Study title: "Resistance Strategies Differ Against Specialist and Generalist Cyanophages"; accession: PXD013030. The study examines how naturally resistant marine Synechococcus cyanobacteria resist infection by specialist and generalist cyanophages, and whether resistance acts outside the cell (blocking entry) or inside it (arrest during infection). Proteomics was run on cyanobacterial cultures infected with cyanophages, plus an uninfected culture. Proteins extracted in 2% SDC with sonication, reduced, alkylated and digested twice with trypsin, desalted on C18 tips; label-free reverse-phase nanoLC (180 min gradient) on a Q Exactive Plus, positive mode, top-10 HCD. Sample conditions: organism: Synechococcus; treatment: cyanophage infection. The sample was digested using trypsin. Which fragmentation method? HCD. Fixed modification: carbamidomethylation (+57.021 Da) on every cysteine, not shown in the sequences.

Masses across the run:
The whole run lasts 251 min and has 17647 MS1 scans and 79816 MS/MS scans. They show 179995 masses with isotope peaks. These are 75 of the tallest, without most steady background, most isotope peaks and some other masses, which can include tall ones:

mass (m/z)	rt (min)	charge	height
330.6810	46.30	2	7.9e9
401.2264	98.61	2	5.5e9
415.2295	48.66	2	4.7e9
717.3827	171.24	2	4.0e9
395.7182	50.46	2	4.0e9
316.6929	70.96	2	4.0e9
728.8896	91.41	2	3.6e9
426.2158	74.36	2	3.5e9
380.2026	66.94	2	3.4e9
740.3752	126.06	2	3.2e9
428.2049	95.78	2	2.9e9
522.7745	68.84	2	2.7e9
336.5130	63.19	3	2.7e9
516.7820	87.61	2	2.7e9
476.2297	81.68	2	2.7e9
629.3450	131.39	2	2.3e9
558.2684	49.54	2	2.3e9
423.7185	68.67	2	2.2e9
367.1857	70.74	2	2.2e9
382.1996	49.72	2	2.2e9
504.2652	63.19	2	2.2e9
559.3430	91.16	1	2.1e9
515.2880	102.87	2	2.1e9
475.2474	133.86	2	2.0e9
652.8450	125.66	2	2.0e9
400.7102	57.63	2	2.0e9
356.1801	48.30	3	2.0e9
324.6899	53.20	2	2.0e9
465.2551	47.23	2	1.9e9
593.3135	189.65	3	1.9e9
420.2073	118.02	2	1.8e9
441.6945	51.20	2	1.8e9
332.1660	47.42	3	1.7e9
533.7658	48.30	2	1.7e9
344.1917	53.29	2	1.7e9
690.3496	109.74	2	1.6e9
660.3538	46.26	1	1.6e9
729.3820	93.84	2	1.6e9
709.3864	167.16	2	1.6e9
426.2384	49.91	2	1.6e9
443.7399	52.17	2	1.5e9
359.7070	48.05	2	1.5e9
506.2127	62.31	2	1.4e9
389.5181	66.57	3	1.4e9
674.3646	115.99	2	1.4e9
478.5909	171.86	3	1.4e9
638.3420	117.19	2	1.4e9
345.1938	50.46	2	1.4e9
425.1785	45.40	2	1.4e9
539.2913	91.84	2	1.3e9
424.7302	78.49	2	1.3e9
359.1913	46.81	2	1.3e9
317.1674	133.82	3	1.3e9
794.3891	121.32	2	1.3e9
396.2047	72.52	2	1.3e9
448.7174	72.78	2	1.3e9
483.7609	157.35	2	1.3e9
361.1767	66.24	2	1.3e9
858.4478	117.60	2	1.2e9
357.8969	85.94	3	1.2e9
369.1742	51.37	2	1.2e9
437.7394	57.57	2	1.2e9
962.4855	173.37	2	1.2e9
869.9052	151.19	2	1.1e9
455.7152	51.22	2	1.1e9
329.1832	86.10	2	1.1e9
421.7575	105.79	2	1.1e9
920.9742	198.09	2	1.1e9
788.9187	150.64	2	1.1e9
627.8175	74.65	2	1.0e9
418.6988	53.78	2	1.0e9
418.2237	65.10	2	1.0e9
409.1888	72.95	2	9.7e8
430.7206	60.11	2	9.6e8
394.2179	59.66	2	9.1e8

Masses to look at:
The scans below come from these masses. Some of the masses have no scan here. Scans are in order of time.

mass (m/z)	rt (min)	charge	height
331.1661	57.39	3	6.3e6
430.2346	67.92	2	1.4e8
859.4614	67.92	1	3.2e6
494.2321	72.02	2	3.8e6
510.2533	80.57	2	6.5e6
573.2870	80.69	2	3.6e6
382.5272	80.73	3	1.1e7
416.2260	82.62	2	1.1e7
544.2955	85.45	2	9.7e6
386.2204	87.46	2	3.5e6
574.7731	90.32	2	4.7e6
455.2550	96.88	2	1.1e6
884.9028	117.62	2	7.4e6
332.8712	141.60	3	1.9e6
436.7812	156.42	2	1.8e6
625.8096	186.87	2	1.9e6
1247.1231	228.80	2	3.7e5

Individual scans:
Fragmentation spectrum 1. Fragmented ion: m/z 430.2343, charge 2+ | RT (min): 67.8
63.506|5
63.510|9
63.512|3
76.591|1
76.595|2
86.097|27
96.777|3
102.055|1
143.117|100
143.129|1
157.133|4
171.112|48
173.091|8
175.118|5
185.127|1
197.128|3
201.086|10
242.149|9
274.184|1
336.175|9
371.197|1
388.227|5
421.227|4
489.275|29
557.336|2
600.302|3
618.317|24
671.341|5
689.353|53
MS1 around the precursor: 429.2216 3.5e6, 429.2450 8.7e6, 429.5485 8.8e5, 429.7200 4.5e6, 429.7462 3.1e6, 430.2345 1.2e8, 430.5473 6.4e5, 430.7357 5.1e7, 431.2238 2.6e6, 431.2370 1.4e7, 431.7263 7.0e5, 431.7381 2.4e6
Assignments: 86.10 Imm-L/I; 102.06 Imm-E; 143.12 a2; 157.13 int LA-CO; 171.11 b2; 173.09 int AE-CO; 175.12 y1; 185.13 int LA; 201.09 int AE; 242.15 b3; 274.18 y2; 336.18 y6-H2O++; 388.23 y3; 421.23 parent-H2O++; 489.28 y4; 600.30 y5-H2O; 618.32 y5; 671.34 y6-H2O; 689.35 y6
Sequence: GLAETNVR
Certainty: high, 99%
Close rivals: -

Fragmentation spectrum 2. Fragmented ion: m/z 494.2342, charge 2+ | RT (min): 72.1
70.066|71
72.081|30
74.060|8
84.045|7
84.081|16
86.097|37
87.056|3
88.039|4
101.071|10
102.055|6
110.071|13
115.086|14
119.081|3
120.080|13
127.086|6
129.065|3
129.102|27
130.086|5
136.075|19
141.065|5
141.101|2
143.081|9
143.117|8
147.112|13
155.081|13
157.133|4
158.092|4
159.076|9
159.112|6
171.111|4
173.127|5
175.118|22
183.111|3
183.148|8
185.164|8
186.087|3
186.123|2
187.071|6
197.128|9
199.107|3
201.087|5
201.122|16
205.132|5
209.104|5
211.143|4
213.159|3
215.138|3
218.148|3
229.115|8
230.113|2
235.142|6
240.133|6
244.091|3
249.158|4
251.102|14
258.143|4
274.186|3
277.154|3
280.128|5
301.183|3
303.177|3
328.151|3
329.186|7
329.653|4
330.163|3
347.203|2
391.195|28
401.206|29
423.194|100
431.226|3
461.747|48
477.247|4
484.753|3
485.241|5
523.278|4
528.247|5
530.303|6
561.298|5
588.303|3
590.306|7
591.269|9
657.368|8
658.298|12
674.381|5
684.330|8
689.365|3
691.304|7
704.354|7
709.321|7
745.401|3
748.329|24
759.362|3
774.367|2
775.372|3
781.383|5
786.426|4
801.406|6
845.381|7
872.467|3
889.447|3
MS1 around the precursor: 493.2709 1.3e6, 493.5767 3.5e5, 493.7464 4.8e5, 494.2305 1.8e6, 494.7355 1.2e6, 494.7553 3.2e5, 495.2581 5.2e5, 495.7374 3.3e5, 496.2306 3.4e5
Assignments: 70.07 Imm-P; 84.08 Imm-K-NH3; 115.09 a2; 129.10 y1-H2O; 130.09 y1-NH3; 136.08 Imm-Y; 143.08 b2; 147.11 y1; 201.12 y2-NH3; 218.15 y2; 240.13 b3; 301.18 y3-CH4SO; 391.20 y7-CH4SO++; 423.19 y7++; 528.25 y4; 684.33 y6-CH4SO; 691.30 y5; 748.33 y6; 781.38 y7-CH4SO; 845.38 y7
Sequence: AAPGYYM[Oxidation]AK
Certainty: high, 99%
Close rivals: -

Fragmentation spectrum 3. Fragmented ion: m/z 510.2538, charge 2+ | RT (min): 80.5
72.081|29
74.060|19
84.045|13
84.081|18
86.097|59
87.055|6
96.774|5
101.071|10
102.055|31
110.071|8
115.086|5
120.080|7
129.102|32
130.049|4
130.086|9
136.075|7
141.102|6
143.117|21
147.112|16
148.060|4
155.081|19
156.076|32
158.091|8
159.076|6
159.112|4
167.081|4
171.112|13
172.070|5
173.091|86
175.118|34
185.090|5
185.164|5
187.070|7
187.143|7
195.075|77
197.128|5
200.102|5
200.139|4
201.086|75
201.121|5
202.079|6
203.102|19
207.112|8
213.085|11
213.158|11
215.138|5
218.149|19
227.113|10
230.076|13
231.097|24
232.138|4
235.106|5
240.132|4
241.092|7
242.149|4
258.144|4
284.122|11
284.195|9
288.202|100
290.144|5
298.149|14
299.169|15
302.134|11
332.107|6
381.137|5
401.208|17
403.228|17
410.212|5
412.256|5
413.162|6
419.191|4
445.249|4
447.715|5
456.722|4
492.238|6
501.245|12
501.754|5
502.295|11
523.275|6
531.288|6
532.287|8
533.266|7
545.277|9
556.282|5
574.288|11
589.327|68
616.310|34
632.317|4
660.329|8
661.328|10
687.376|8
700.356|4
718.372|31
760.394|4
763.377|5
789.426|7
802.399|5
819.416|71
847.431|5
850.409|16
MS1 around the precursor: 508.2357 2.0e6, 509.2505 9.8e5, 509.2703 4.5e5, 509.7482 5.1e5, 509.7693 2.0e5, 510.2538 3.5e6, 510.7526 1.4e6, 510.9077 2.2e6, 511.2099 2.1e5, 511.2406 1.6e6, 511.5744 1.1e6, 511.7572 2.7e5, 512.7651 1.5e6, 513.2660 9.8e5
Assignments: 72.08 Imm-V; 74.06 Imm-T; 84.05 Imm-E-H2O; 86.10 Imm-L/I; 102.06 Imm-E; 158.09 y1-NH3; 173.09 a2; 175.12 y1; 201.09 b2; 203.10 int ET-CO; 213.09 int ET-H2O; 231.10 int ET; 284.12 b3-H2O; 288.20 y2; 302.13 b3; 401.21 y7-H2O++; 403.23 y3; 410.21 y7++; 413.16 b4-H2O; 501.25 parent-H2O++; 502.30 y4; 589.33 y5; 700.36 y6-H2O; 718.37 y6; 819.42 y7
Sequence: AETESVDIR
Certainty: high, 99%
Close rivals: -

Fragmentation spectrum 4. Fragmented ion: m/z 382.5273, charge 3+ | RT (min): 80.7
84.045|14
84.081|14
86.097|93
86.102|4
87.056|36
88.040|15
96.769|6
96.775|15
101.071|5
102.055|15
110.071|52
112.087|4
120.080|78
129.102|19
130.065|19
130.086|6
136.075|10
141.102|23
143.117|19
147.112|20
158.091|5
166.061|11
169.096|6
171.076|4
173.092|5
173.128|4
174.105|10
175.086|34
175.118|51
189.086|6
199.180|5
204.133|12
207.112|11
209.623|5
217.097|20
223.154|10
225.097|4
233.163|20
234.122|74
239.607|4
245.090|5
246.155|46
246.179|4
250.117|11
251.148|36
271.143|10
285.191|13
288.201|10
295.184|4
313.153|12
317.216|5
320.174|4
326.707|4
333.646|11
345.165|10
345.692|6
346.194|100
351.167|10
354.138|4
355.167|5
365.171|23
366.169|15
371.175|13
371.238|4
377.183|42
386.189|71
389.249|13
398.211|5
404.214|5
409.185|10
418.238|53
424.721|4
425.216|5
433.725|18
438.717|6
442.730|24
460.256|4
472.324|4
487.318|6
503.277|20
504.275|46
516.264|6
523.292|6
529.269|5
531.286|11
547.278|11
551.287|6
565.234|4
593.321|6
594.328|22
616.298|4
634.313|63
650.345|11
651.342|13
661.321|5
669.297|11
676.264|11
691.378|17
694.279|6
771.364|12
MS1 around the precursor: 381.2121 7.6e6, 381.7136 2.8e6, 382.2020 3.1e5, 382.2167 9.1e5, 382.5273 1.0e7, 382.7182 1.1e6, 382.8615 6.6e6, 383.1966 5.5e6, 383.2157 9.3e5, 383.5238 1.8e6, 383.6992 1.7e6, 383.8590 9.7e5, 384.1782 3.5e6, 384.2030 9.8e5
Assignments: 84.05 Imm-E-H2O; 86.10 Imm-L/I; 87.06 a1; 102.06 Imm-E; 110.07 Imm-H; 112.09 Imm-R-NH3; 120.08 Imm-F; 158.09 y1-NH3; 173.09 int AT; 174.11 y3++; 175.12 y1; 209.62 y4++; 223.15 int LH-CO; 225.10 int HS; 234.12 a2; 245.09 b2-NH3; 246.16 y2; 251.15 int LH; 354.14 int HSE; 377.18 y7-H2O++; 386.19 y7++; 418.24 y4; 433.73 y8-H2O++; 442.73 y8++; 516.26 y9++; 529.27 y5-H2O; 547.28 y5; 616.30 y6-H2O; 634.31 y6; 771.36 y7
Sequence: NFLHSEATAR
Certainty: high, 99%
Close rivals: -

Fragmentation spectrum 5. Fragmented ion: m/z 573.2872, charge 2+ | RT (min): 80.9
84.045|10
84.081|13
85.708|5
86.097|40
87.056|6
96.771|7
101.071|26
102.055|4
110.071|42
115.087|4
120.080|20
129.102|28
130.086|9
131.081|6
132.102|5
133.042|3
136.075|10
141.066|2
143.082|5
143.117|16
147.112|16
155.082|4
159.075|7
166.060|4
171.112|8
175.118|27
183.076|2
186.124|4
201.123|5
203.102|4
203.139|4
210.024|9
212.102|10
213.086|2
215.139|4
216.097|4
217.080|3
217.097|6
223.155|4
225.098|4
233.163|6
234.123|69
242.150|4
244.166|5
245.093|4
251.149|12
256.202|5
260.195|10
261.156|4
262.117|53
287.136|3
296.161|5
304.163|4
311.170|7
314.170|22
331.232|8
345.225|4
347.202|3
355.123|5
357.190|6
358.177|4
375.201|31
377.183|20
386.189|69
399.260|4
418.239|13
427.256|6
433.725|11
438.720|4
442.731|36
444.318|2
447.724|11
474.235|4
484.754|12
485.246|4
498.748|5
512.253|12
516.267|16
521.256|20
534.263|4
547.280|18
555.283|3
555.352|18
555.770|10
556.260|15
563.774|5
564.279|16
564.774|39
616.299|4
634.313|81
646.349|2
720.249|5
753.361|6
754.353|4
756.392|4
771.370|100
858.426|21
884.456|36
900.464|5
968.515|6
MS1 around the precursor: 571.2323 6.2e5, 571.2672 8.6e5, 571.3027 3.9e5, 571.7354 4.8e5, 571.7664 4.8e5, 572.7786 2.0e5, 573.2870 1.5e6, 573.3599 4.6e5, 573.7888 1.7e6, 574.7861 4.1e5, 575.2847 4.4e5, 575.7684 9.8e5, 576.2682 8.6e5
Same neutral mass as scan 4, at another charge and at about the same time. The peaks in common include scan 4's y1, y4, y5, y6, y7, y7++, y8++ and y9++.
Assignments: 84.05 Imm-E-H2O; 86.10 Imm-L/I; 87.06 a1; 102.06 Imm-E; 110.07 Imm-H; 120.08 Imm-F; 175.12 y1; 217.08 int SE; 223.16 int LH-CO; 225.10 int HS; 233.16 int FL-CO; 234.12 a2; 245.09 b2-NH3; 251.15 int LH; 261.16 int FL; 262.12 b2; 347.20 y3; 357.19 b3-H2O; 358.18 b3-NH3; 375.20 b3; 377.18 y7-H2O++; 386.19 y7++; 418.24 y4; 433.73 y8-H2O++; 442.73 y8++; 485.25 int FLHS; 516.27 y9++; 547.28 y5; 564.28 parent-H2O++; 564.77 parent-NH3++; 616.30 y6-H2O; 634.31 y6; 753.36 y7-H2O; 771.37 y7; 884.46 y8
Sequence: NFLHSEATAR
Certainty: high, 99%
Close rivals: -

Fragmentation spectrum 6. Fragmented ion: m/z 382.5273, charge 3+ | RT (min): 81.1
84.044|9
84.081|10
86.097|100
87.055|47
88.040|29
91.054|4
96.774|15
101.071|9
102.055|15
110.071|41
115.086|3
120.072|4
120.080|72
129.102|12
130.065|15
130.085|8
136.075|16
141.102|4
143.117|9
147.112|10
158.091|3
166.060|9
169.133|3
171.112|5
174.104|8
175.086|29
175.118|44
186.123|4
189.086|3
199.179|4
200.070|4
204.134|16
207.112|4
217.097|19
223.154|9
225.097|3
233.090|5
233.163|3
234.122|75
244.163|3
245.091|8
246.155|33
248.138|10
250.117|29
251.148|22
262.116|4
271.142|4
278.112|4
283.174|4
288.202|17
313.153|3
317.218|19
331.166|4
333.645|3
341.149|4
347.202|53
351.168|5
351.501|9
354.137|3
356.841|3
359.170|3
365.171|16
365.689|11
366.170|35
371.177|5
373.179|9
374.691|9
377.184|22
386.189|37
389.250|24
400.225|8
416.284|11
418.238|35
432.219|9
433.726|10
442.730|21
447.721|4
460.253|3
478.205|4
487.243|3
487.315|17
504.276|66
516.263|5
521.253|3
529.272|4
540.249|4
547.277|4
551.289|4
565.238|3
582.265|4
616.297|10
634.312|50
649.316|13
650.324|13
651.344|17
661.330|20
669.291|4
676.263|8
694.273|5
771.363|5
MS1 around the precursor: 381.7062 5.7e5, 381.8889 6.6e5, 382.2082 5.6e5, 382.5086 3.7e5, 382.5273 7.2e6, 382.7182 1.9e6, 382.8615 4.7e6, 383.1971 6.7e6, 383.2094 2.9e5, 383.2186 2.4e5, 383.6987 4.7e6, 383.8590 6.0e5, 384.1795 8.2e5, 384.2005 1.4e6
Same precursor as scan 4 and at about the same time. The peaks in common include that scan's y3++, y4, y5, y6, y7, y7++, y8++ and y9++.
Assignments: 84.04 Imm-E-H2O; 86.10 Imm-L/I; 87.06 a1; 102.06 Imm-E; 110.07 Imm-H; 120.08 Imm-F; 158.09 y1-NH3; 174.10 y3++; 175.12 y1; 223.15 int LH-CO; 225.10 int HS; 234.12 a2; 245.09 b2-NH3; 246.16 y2; 251.15 int LH; 262.12 b2; 347.20 y3; 354.14 int HSE; 377.18 y7-H2O++; 386.19 y7++; 400.23 y4-H2O; 418.24 y4; 433.73 y8-H2O++; 442.73 y8++; 516.26 y9++; 529.27 y5-H2O; 547.28 y5; 582.27 b5-NH3; 616.30 y6-H2O; 634.31 y6; 771.36 y7
Sequence: NFLHSEATAR
Certainty: high, 99%
Close rivals: -

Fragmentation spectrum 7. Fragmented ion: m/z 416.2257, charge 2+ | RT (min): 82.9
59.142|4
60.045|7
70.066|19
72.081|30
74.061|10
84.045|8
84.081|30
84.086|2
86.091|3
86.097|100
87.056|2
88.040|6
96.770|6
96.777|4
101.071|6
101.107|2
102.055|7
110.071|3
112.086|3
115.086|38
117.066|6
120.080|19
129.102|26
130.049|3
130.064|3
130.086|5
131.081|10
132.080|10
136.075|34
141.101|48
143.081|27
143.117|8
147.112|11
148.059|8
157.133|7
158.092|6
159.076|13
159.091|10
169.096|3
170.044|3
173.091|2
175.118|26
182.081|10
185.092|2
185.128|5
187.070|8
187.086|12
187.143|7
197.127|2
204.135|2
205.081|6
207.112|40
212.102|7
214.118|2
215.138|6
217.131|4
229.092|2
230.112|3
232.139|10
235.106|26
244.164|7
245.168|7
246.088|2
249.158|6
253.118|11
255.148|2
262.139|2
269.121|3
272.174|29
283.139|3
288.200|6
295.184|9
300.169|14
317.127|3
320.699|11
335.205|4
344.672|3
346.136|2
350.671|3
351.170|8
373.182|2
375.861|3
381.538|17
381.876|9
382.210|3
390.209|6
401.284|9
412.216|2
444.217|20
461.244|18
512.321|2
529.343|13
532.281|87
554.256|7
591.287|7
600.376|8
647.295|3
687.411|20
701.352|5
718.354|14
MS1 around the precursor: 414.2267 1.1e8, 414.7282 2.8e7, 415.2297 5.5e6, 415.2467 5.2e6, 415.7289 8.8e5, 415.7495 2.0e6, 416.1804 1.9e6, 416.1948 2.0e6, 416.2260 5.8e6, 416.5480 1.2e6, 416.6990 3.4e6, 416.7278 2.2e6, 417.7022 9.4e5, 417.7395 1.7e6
Assignments: 60.05 Imm-S; 84.05 Imm-Q-NH3; 86.10 Imm-L/I; 101.07 Imm-Q; 112.09 Imm-R-NH3; 158.09 y1-NH3; 159.09 Imm-W; 175.12 y1; 272.17 a2; 300.17 b2; 351.17 y6-NH3++; 373.18 y3-NH3; 390.21 y3; 444.22 y4-NH3; 461.24 y4; 532.28 y5; 718.35 y6
Sequence: LWAASQR
Certainty: high, 98%
Close rivals: -
Likely also present: AASAQLLR [z=2] - 143.08 b2; 230.11 b3; 288.20 y2; 401.28 y3; 529.34 y4; 600.38 y5; 687.41 y6

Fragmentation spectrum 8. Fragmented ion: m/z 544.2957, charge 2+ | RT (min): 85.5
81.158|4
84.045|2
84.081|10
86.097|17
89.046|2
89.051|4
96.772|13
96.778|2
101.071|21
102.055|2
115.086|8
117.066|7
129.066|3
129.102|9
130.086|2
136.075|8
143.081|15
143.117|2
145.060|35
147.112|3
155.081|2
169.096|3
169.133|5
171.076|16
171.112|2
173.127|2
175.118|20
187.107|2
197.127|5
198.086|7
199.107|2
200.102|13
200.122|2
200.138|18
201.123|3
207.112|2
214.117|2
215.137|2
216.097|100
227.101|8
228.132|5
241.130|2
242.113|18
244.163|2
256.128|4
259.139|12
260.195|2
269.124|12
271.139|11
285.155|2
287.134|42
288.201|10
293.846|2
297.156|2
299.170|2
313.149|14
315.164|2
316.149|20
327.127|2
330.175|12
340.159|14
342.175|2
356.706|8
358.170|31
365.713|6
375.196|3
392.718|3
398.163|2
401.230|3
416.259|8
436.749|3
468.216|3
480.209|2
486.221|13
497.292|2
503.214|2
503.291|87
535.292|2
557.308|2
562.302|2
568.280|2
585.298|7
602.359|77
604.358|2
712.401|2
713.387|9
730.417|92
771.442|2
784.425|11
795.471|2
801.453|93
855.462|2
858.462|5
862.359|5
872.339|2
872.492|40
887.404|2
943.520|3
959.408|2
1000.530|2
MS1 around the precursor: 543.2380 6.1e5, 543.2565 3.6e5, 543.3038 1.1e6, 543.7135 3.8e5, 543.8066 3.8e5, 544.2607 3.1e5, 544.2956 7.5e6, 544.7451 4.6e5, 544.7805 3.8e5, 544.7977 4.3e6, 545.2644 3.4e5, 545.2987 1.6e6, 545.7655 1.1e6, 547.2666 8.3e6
Assignments: 84.05 Imm-Q-NH3; 86.10 Imm-L/I; 101.07 Imm-Q; 115.09 int AA-CO; 117.07 a2; 129.07 int GA; 143.08 int AA; 145.06 b2; 169.10 int VS-H2O; 175.12 y1; 187.11 int VS; 198.09 b3-H2O; 200.10 int AQ; 200.14 int QV-CO; 214.12 int AAA; 216.10 b3; 228.13 int QV; 259.14 a4; 269.12 b4-H2O; 271.14 int AAQ; 287.13 b4; 288.20 y2; 297.16 int QVS-H2O; 299.17 int AQV; 315.16 int QVS; 330.18 a5; 340.16 b5-H2O; 342.18 int AAAQ; 356.71 y6-H2O++; 358.17 b5; 365.71 y6++; 392.72 y7-NH3++; 401.23 y7++; 416.26 y3; 436.75 y8++; 468.22 b6-H2O; 503.29 y4; 535.29 parent-H2O++; 585.30 b7; 602.36 y5; 712.40 y6-H2O; 713.39 y6-NH3; 730.42 y6; 784.43 y7-NH3; 801.45 y7; 855.46 y8-NH3; 872.49 y8; 943.52 y9
Sequence: SGAAAQVSQLR
Certainty: high, 99%
Close rivals: -

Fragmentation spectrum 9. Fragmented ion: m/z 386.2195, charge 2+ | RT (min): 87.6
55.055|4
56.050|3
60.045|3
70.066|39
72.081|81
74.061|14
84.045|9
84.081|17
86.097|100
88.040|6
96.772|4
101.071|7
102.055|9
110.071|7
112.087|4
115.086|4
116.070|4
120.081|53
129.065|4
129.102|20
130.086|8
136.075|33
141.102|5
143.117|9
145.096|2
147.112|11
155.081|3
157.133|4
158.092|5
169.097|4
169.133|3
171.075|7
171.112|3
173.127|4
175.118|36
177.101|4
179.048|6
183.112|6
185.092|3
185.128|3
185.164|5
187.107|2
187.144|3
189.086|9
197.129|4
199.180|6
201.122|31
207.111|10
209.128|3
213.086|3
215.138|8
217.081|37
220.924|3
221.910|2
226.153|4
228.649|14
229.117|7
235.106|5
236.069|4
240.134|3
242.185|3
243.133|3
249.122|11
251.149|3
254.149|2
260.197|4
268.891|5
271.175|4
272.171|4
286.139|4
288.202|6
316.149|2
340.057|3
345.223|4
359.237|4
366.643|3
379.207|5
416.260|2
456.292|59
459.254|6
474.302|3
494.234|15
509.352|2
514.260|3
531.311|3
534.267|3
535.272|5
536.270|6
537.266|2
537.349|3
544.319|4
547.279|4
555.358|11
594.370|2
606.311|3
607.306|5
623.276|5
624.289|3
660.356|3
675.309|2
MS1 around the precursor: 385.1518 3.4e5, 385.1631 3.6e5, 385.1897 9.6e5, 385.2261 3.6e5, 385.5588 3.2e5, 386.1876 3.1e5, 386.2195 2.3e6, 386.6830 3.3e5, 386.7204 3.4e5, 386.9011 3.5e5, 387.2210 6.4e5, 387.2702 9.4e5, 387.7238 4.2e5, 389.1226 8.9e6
Assignments: 70.07 Imm-P; 72.08 Imm-V; 74.06 a1; 86.10 Imm-L/I; 88.04 Imm-D; 112.09 Imm-R-NH3; 141.10 int PA-CO; 157.13 int AI-CO; 158.09 y1-NH3; 169.10 int PA; 169.13 int VP-CO; 175.12 y1; 185.13 int AI; 189.09 a2; 197.13 int VP; 217.08 b2; 228.65 y4++; 271.18 y2-NH3; 288.20 y2; 316.15 b3; 359.24 y3; 456.29 y4; 555.36 y5
Sequence: TDVPAIR
Certainty: high, 99%
Close rivals: -

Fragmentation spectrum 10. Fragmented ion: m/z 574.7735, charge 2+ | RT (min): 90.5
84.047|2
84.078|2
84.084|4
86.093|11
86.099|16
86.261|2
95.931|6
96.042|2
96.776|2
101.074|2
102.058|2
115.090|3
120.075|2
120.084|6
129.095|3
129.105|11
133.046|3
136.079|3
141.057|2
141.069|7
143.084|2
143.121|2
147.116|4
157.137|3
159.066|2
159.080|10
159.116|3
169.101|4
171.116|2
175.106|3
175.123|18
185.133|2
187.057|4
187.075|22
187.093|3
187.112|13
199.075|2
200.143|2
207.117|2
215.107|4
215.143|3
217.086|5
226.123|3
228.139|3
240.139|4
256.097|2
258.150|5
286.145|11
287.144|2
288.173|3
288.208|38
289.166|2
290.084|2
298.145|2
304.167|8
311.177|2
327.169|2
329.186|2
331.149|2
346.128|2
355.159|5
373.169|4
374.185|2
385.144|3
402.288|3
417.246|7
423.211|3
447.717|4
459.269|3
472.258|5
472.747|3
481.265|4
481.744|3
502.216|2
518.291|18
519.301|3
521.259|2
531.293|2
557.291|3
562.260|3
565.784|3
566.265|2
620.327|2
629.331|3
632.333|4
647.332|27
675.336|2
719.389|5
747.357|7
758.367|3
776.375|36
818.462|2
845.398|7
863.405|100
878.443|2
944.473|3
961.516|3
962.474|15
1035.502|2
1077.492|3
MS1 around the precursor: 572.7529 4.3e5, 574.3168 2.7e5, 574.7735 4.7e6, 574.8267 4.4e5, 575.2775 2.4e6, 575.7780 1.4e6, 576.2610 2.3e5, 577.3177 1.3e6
Assignments: 86.10 Imm-L/I; 258.15 a3; 286.15 b3; 304.17 y2; 355.16 b4-H2O; 373.17 b4; 417.25 y3; 423.21 y7-H2O++; 472.75 y8-H2O++; 481.74 y8++; 502.22 b5; 518.29 y4; 566.27 parent-NH3++; 629.33 y5-H2O; 647.33 y5; 758.37 y6-H2O; 776.38 y6; 845.40 b8; 863.41 y7; 944.47 y8-H2O; 962.47 y8; 1077.49 y9
Sequence: ADVSEETLER
Certainty: high, 99%
Close rivals: -

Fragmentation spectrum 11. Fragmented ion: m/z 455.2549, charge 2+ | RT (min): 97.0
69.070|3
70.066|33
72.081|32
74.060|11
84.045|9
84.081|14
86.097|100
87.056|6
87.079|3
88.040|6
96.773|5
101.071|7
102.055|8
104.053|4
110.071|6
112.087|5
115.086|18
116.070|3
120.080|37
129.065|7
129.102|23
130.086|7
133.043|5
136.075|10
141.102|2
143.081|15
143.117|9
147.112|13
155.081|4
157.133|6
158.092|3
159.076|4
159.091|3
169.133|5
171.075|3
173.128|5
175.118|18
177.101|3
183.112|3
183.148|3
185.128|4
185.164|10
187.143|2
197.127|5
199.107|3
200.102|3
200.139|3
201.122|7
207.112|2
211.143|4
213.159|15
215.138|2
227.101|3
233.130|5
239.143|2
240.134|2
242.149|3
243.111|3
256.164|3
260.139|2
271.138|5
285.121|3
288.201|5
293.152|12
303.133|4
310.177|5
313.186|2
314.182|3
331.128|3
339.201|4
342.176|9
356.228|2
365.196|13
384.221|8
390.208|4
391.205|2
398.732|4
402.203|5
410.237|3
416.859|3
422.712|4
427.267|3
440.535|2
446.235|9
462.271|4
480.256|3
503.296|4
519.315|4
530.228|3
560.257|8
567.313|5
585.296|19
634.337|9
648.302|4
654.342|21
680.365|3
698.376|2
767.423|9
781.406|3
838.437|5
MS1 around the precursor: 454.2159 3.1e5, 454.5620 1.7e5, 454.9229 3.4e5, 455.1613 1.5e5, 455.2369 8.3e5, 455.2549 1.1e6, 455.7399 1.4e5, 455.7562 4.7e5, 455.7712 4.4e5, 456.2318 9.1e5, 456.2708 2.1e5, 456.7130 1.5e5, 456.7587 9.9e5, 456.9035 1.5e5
Assignments: 84.08 Imm-K-NH3; 86.10 Imm-L/I; 115.09 a2; 129.10 y1-H2O; 130.09 y1-NH3; 136.08 Imm-Y; 143.08 b2; 147.11 y1; 256.16 b3; 293.15 y2-NH3; 310.18 y2; 384.22 y7++; 462.27 y4-H2O; 567.31 y5; 654.34 y6; 767.42 y7
Sequence: AAISSGLYK
Certainty: high, 98%
Close rivals: -

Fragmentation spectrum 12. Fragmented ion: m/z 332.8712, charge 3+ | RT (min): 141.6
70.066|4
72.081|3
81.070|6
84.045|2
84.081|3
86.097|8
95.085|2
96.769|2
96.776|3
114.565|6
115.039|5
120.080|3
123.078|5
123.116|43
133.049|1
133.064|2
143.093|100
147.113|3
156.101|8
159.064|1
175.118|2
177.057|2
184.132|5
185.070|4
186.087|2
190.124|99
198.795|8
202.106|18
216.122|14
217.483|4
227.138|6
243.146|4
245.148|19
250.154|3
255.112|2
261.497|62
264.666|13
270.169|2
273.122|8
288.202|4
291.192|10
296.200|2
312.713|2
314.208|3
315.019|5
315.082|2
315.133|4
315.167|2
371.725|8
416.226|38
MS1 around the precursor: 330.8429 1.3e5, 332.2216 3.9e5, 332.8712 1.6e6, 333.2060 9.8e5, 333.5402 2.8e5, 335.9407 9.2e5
Assignments: -
Sequence: unknown

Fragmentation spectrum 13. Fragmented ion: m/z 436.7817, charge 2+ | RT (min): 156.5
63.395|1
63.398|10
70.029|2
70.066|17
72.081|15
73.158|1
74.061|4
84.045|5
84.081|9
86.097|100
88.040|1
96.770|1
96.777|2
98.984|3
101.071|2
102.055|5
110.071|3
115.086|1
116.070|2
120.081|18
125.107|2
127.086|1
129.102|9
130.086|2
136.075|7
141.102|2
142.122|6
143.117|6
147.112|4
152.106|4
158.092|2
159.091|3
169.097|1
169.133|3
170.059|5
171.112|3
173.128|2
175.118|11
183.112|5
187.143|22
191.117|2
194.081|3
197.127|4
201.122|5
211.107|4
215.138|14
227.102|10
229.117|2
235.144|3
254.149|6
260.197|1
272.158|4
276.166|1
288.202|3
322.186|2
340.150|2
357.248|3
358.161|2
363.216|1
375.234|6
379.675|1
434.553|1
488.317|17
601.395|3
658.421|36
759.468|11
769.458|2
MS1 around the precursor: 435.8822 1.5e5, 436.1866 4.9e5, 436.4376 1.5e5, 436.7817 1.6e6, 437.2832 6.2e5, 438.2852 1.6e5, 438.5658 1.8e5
Assignments: 74.06 Imm-T; 86.10 Imm-L/I; 143.12 int GI-CO; 158.09 y1-NH3; 171.11 int GI; 173.13 int LS-CO; 175.12 y1; 183.11 int LS-H2O; 187.14 a2; 197.13 b2-H2O; 201.12 int LS; 215.14 b2; 254.15 b3-H2O; 272.16 b3; 288.20 y2; 375.23 y3; 488.32 y4; 601.40 y5; 658.42 y6; 759.47 y7
Sequence: LTGILSLR
Certainty: high, 99%
Close rivals: -

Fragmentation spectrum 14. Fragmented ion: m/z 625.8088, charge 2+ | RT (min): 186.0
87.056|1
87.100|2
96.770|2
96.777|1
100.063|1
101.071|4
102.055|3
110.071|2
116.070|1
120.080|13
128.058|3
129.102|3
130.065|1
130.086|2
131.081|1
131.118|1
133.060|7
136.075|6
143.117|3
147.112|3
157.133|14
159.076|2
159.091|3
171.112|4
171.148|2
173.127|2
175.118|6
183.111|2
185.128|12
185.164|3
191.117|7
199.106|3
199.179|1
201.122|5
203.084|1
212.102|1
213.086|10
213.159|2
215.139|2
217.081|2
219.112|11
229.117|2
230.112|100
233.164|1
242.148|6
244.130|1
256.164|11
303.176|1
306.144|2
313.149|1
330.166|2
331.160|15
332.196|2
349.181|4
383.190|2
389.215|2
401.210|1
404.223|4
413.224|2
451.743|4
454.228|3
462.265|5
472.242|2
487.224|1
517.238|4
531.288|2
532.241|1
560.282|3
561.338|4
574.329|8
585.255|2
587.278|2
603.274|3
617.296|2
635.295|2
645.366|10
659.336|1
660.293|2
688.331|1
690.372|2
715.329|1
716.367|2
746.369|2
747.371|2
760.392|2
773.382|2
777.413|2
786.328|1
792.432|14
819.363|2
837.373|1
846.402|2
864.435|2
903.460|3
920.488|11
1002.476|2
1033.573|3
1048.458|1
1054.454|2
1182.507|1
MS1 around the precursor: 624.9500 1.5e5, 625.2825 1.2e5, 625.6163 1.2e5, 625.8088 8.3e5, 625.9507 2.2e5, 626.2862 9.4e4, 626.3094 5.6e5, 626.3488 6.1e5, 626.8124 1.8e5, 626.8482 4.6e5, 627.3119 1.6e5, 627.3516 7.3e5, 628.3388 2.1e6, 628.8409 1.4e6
Assignments: 87.06 Imm-N; 102.06 Imm-E; 120.08 Imm-F; 133.06 y1; 143.12 int LG-CO; 157.13 a2; 171.11 int LG; 185.13 b2; 199.11 int TP; 203.08 int AM; 212.10 y2-H2O; 213.09 y2-NH3; 217.08 int SE; 230.11 y2; 256.16 b3; 306.14 int GFT; 313.15 y3-H2O; 330.17 int SEL; 331.16 y3; 517.24 y5-H2O; 603.27 b6; 617.30 parent-NH3++; 716.37 b7; 773.38 b8; 846.40 y8-H2O
Sequence: AIAMSELGFTPN
Certainty: high, 99%
Close rivals: -

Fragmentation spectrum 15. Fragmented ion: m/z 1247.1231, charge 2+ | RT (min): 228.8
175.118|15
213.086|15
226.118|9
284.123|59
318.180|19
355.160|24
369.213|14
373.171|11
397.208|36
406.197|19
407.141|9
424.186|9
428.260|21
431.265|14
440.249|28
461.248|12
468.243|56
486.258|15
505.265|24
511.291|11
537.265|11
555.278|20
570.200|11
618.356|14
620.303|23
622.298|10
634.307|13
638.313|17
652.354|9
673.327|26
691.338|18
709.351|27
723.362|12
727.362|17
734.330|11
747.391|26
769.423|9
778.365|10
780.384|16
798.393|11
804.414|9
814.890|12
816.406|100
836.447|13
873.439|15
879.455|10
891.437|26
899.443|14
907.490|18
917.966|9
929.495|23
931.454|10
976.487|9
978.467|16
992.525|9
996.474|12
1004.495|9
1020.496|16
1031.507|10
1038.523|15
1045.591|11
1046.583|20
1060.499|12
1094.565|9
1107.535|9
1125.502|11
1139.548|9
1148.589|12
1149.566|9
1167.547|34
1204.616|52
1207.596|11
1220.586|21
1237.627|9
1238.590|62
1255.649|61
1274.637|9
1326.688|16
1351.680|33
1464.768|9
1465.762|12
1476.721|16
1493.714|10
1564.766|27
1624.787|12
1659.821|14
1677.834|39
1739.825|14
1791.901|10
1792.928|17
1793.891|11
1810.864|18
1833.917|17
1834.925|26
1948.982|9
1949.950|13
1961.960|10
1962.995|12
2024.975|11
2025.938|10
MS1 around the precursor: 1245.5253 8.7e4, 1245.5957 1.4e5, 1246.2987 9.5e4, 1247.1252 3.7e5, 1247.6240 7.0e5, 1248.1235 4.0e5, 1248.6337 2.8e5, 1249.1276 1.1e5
Assignments: 284.12 int PDA; 397.21 int AIPD; 406.20 b3; 440.25 int PSAAI; 468.24 int PDALA; 505.27 b4; 555.28 int PDALAS; 618.36 b5; 747.39 b6; 798.39 y9-H2O; 804.41 b7; 816.41 y9; 873.44 b8-H2O; 891.44 b8; 929.50 y10; 1020.50 b9-H2O; 1038.52 b9; 1167.55 b10; 1220.59 b11-H2O; 1237.63 y14-H2O; 1238.59 b11; 1255.65 y14; 1326.69 y15; 1493.71 b14; 1564.77 b15; 1659.82 b16-H2O; 1677.83 b16
Sequence: LEYVLEGSFEAPSAAIPDALASTAA
Certainty: high, 99%
Close rivals: -

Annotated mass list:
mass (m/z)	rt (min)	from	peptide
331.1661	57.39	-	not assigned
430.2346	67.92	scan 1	GLAETNVR
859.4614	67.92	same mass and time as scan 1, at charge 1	GLAETNVR
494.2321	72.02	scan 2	AAPGYYM[Oxidation]AK
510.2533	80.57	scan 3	AETESVDIR
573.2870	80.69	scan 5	NFLHSEATAR
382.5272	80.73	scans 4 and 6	NFLHSEATAR
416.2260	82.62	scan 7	LWAASQR
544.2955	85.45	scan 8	SGAAAQVSQLR
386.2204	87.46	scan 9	TDVPAIR
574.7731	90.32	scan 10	ADVSEETLER
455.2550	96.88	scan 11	AAISSGLYK
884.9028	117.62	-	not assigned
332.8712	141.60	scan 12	not assigned
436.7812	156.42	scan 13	LTGILSLR
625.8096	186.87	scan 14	AIAMSELGFTPN
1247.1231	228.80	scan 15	LEYVLEGSFEAPSAAIPDALASTAA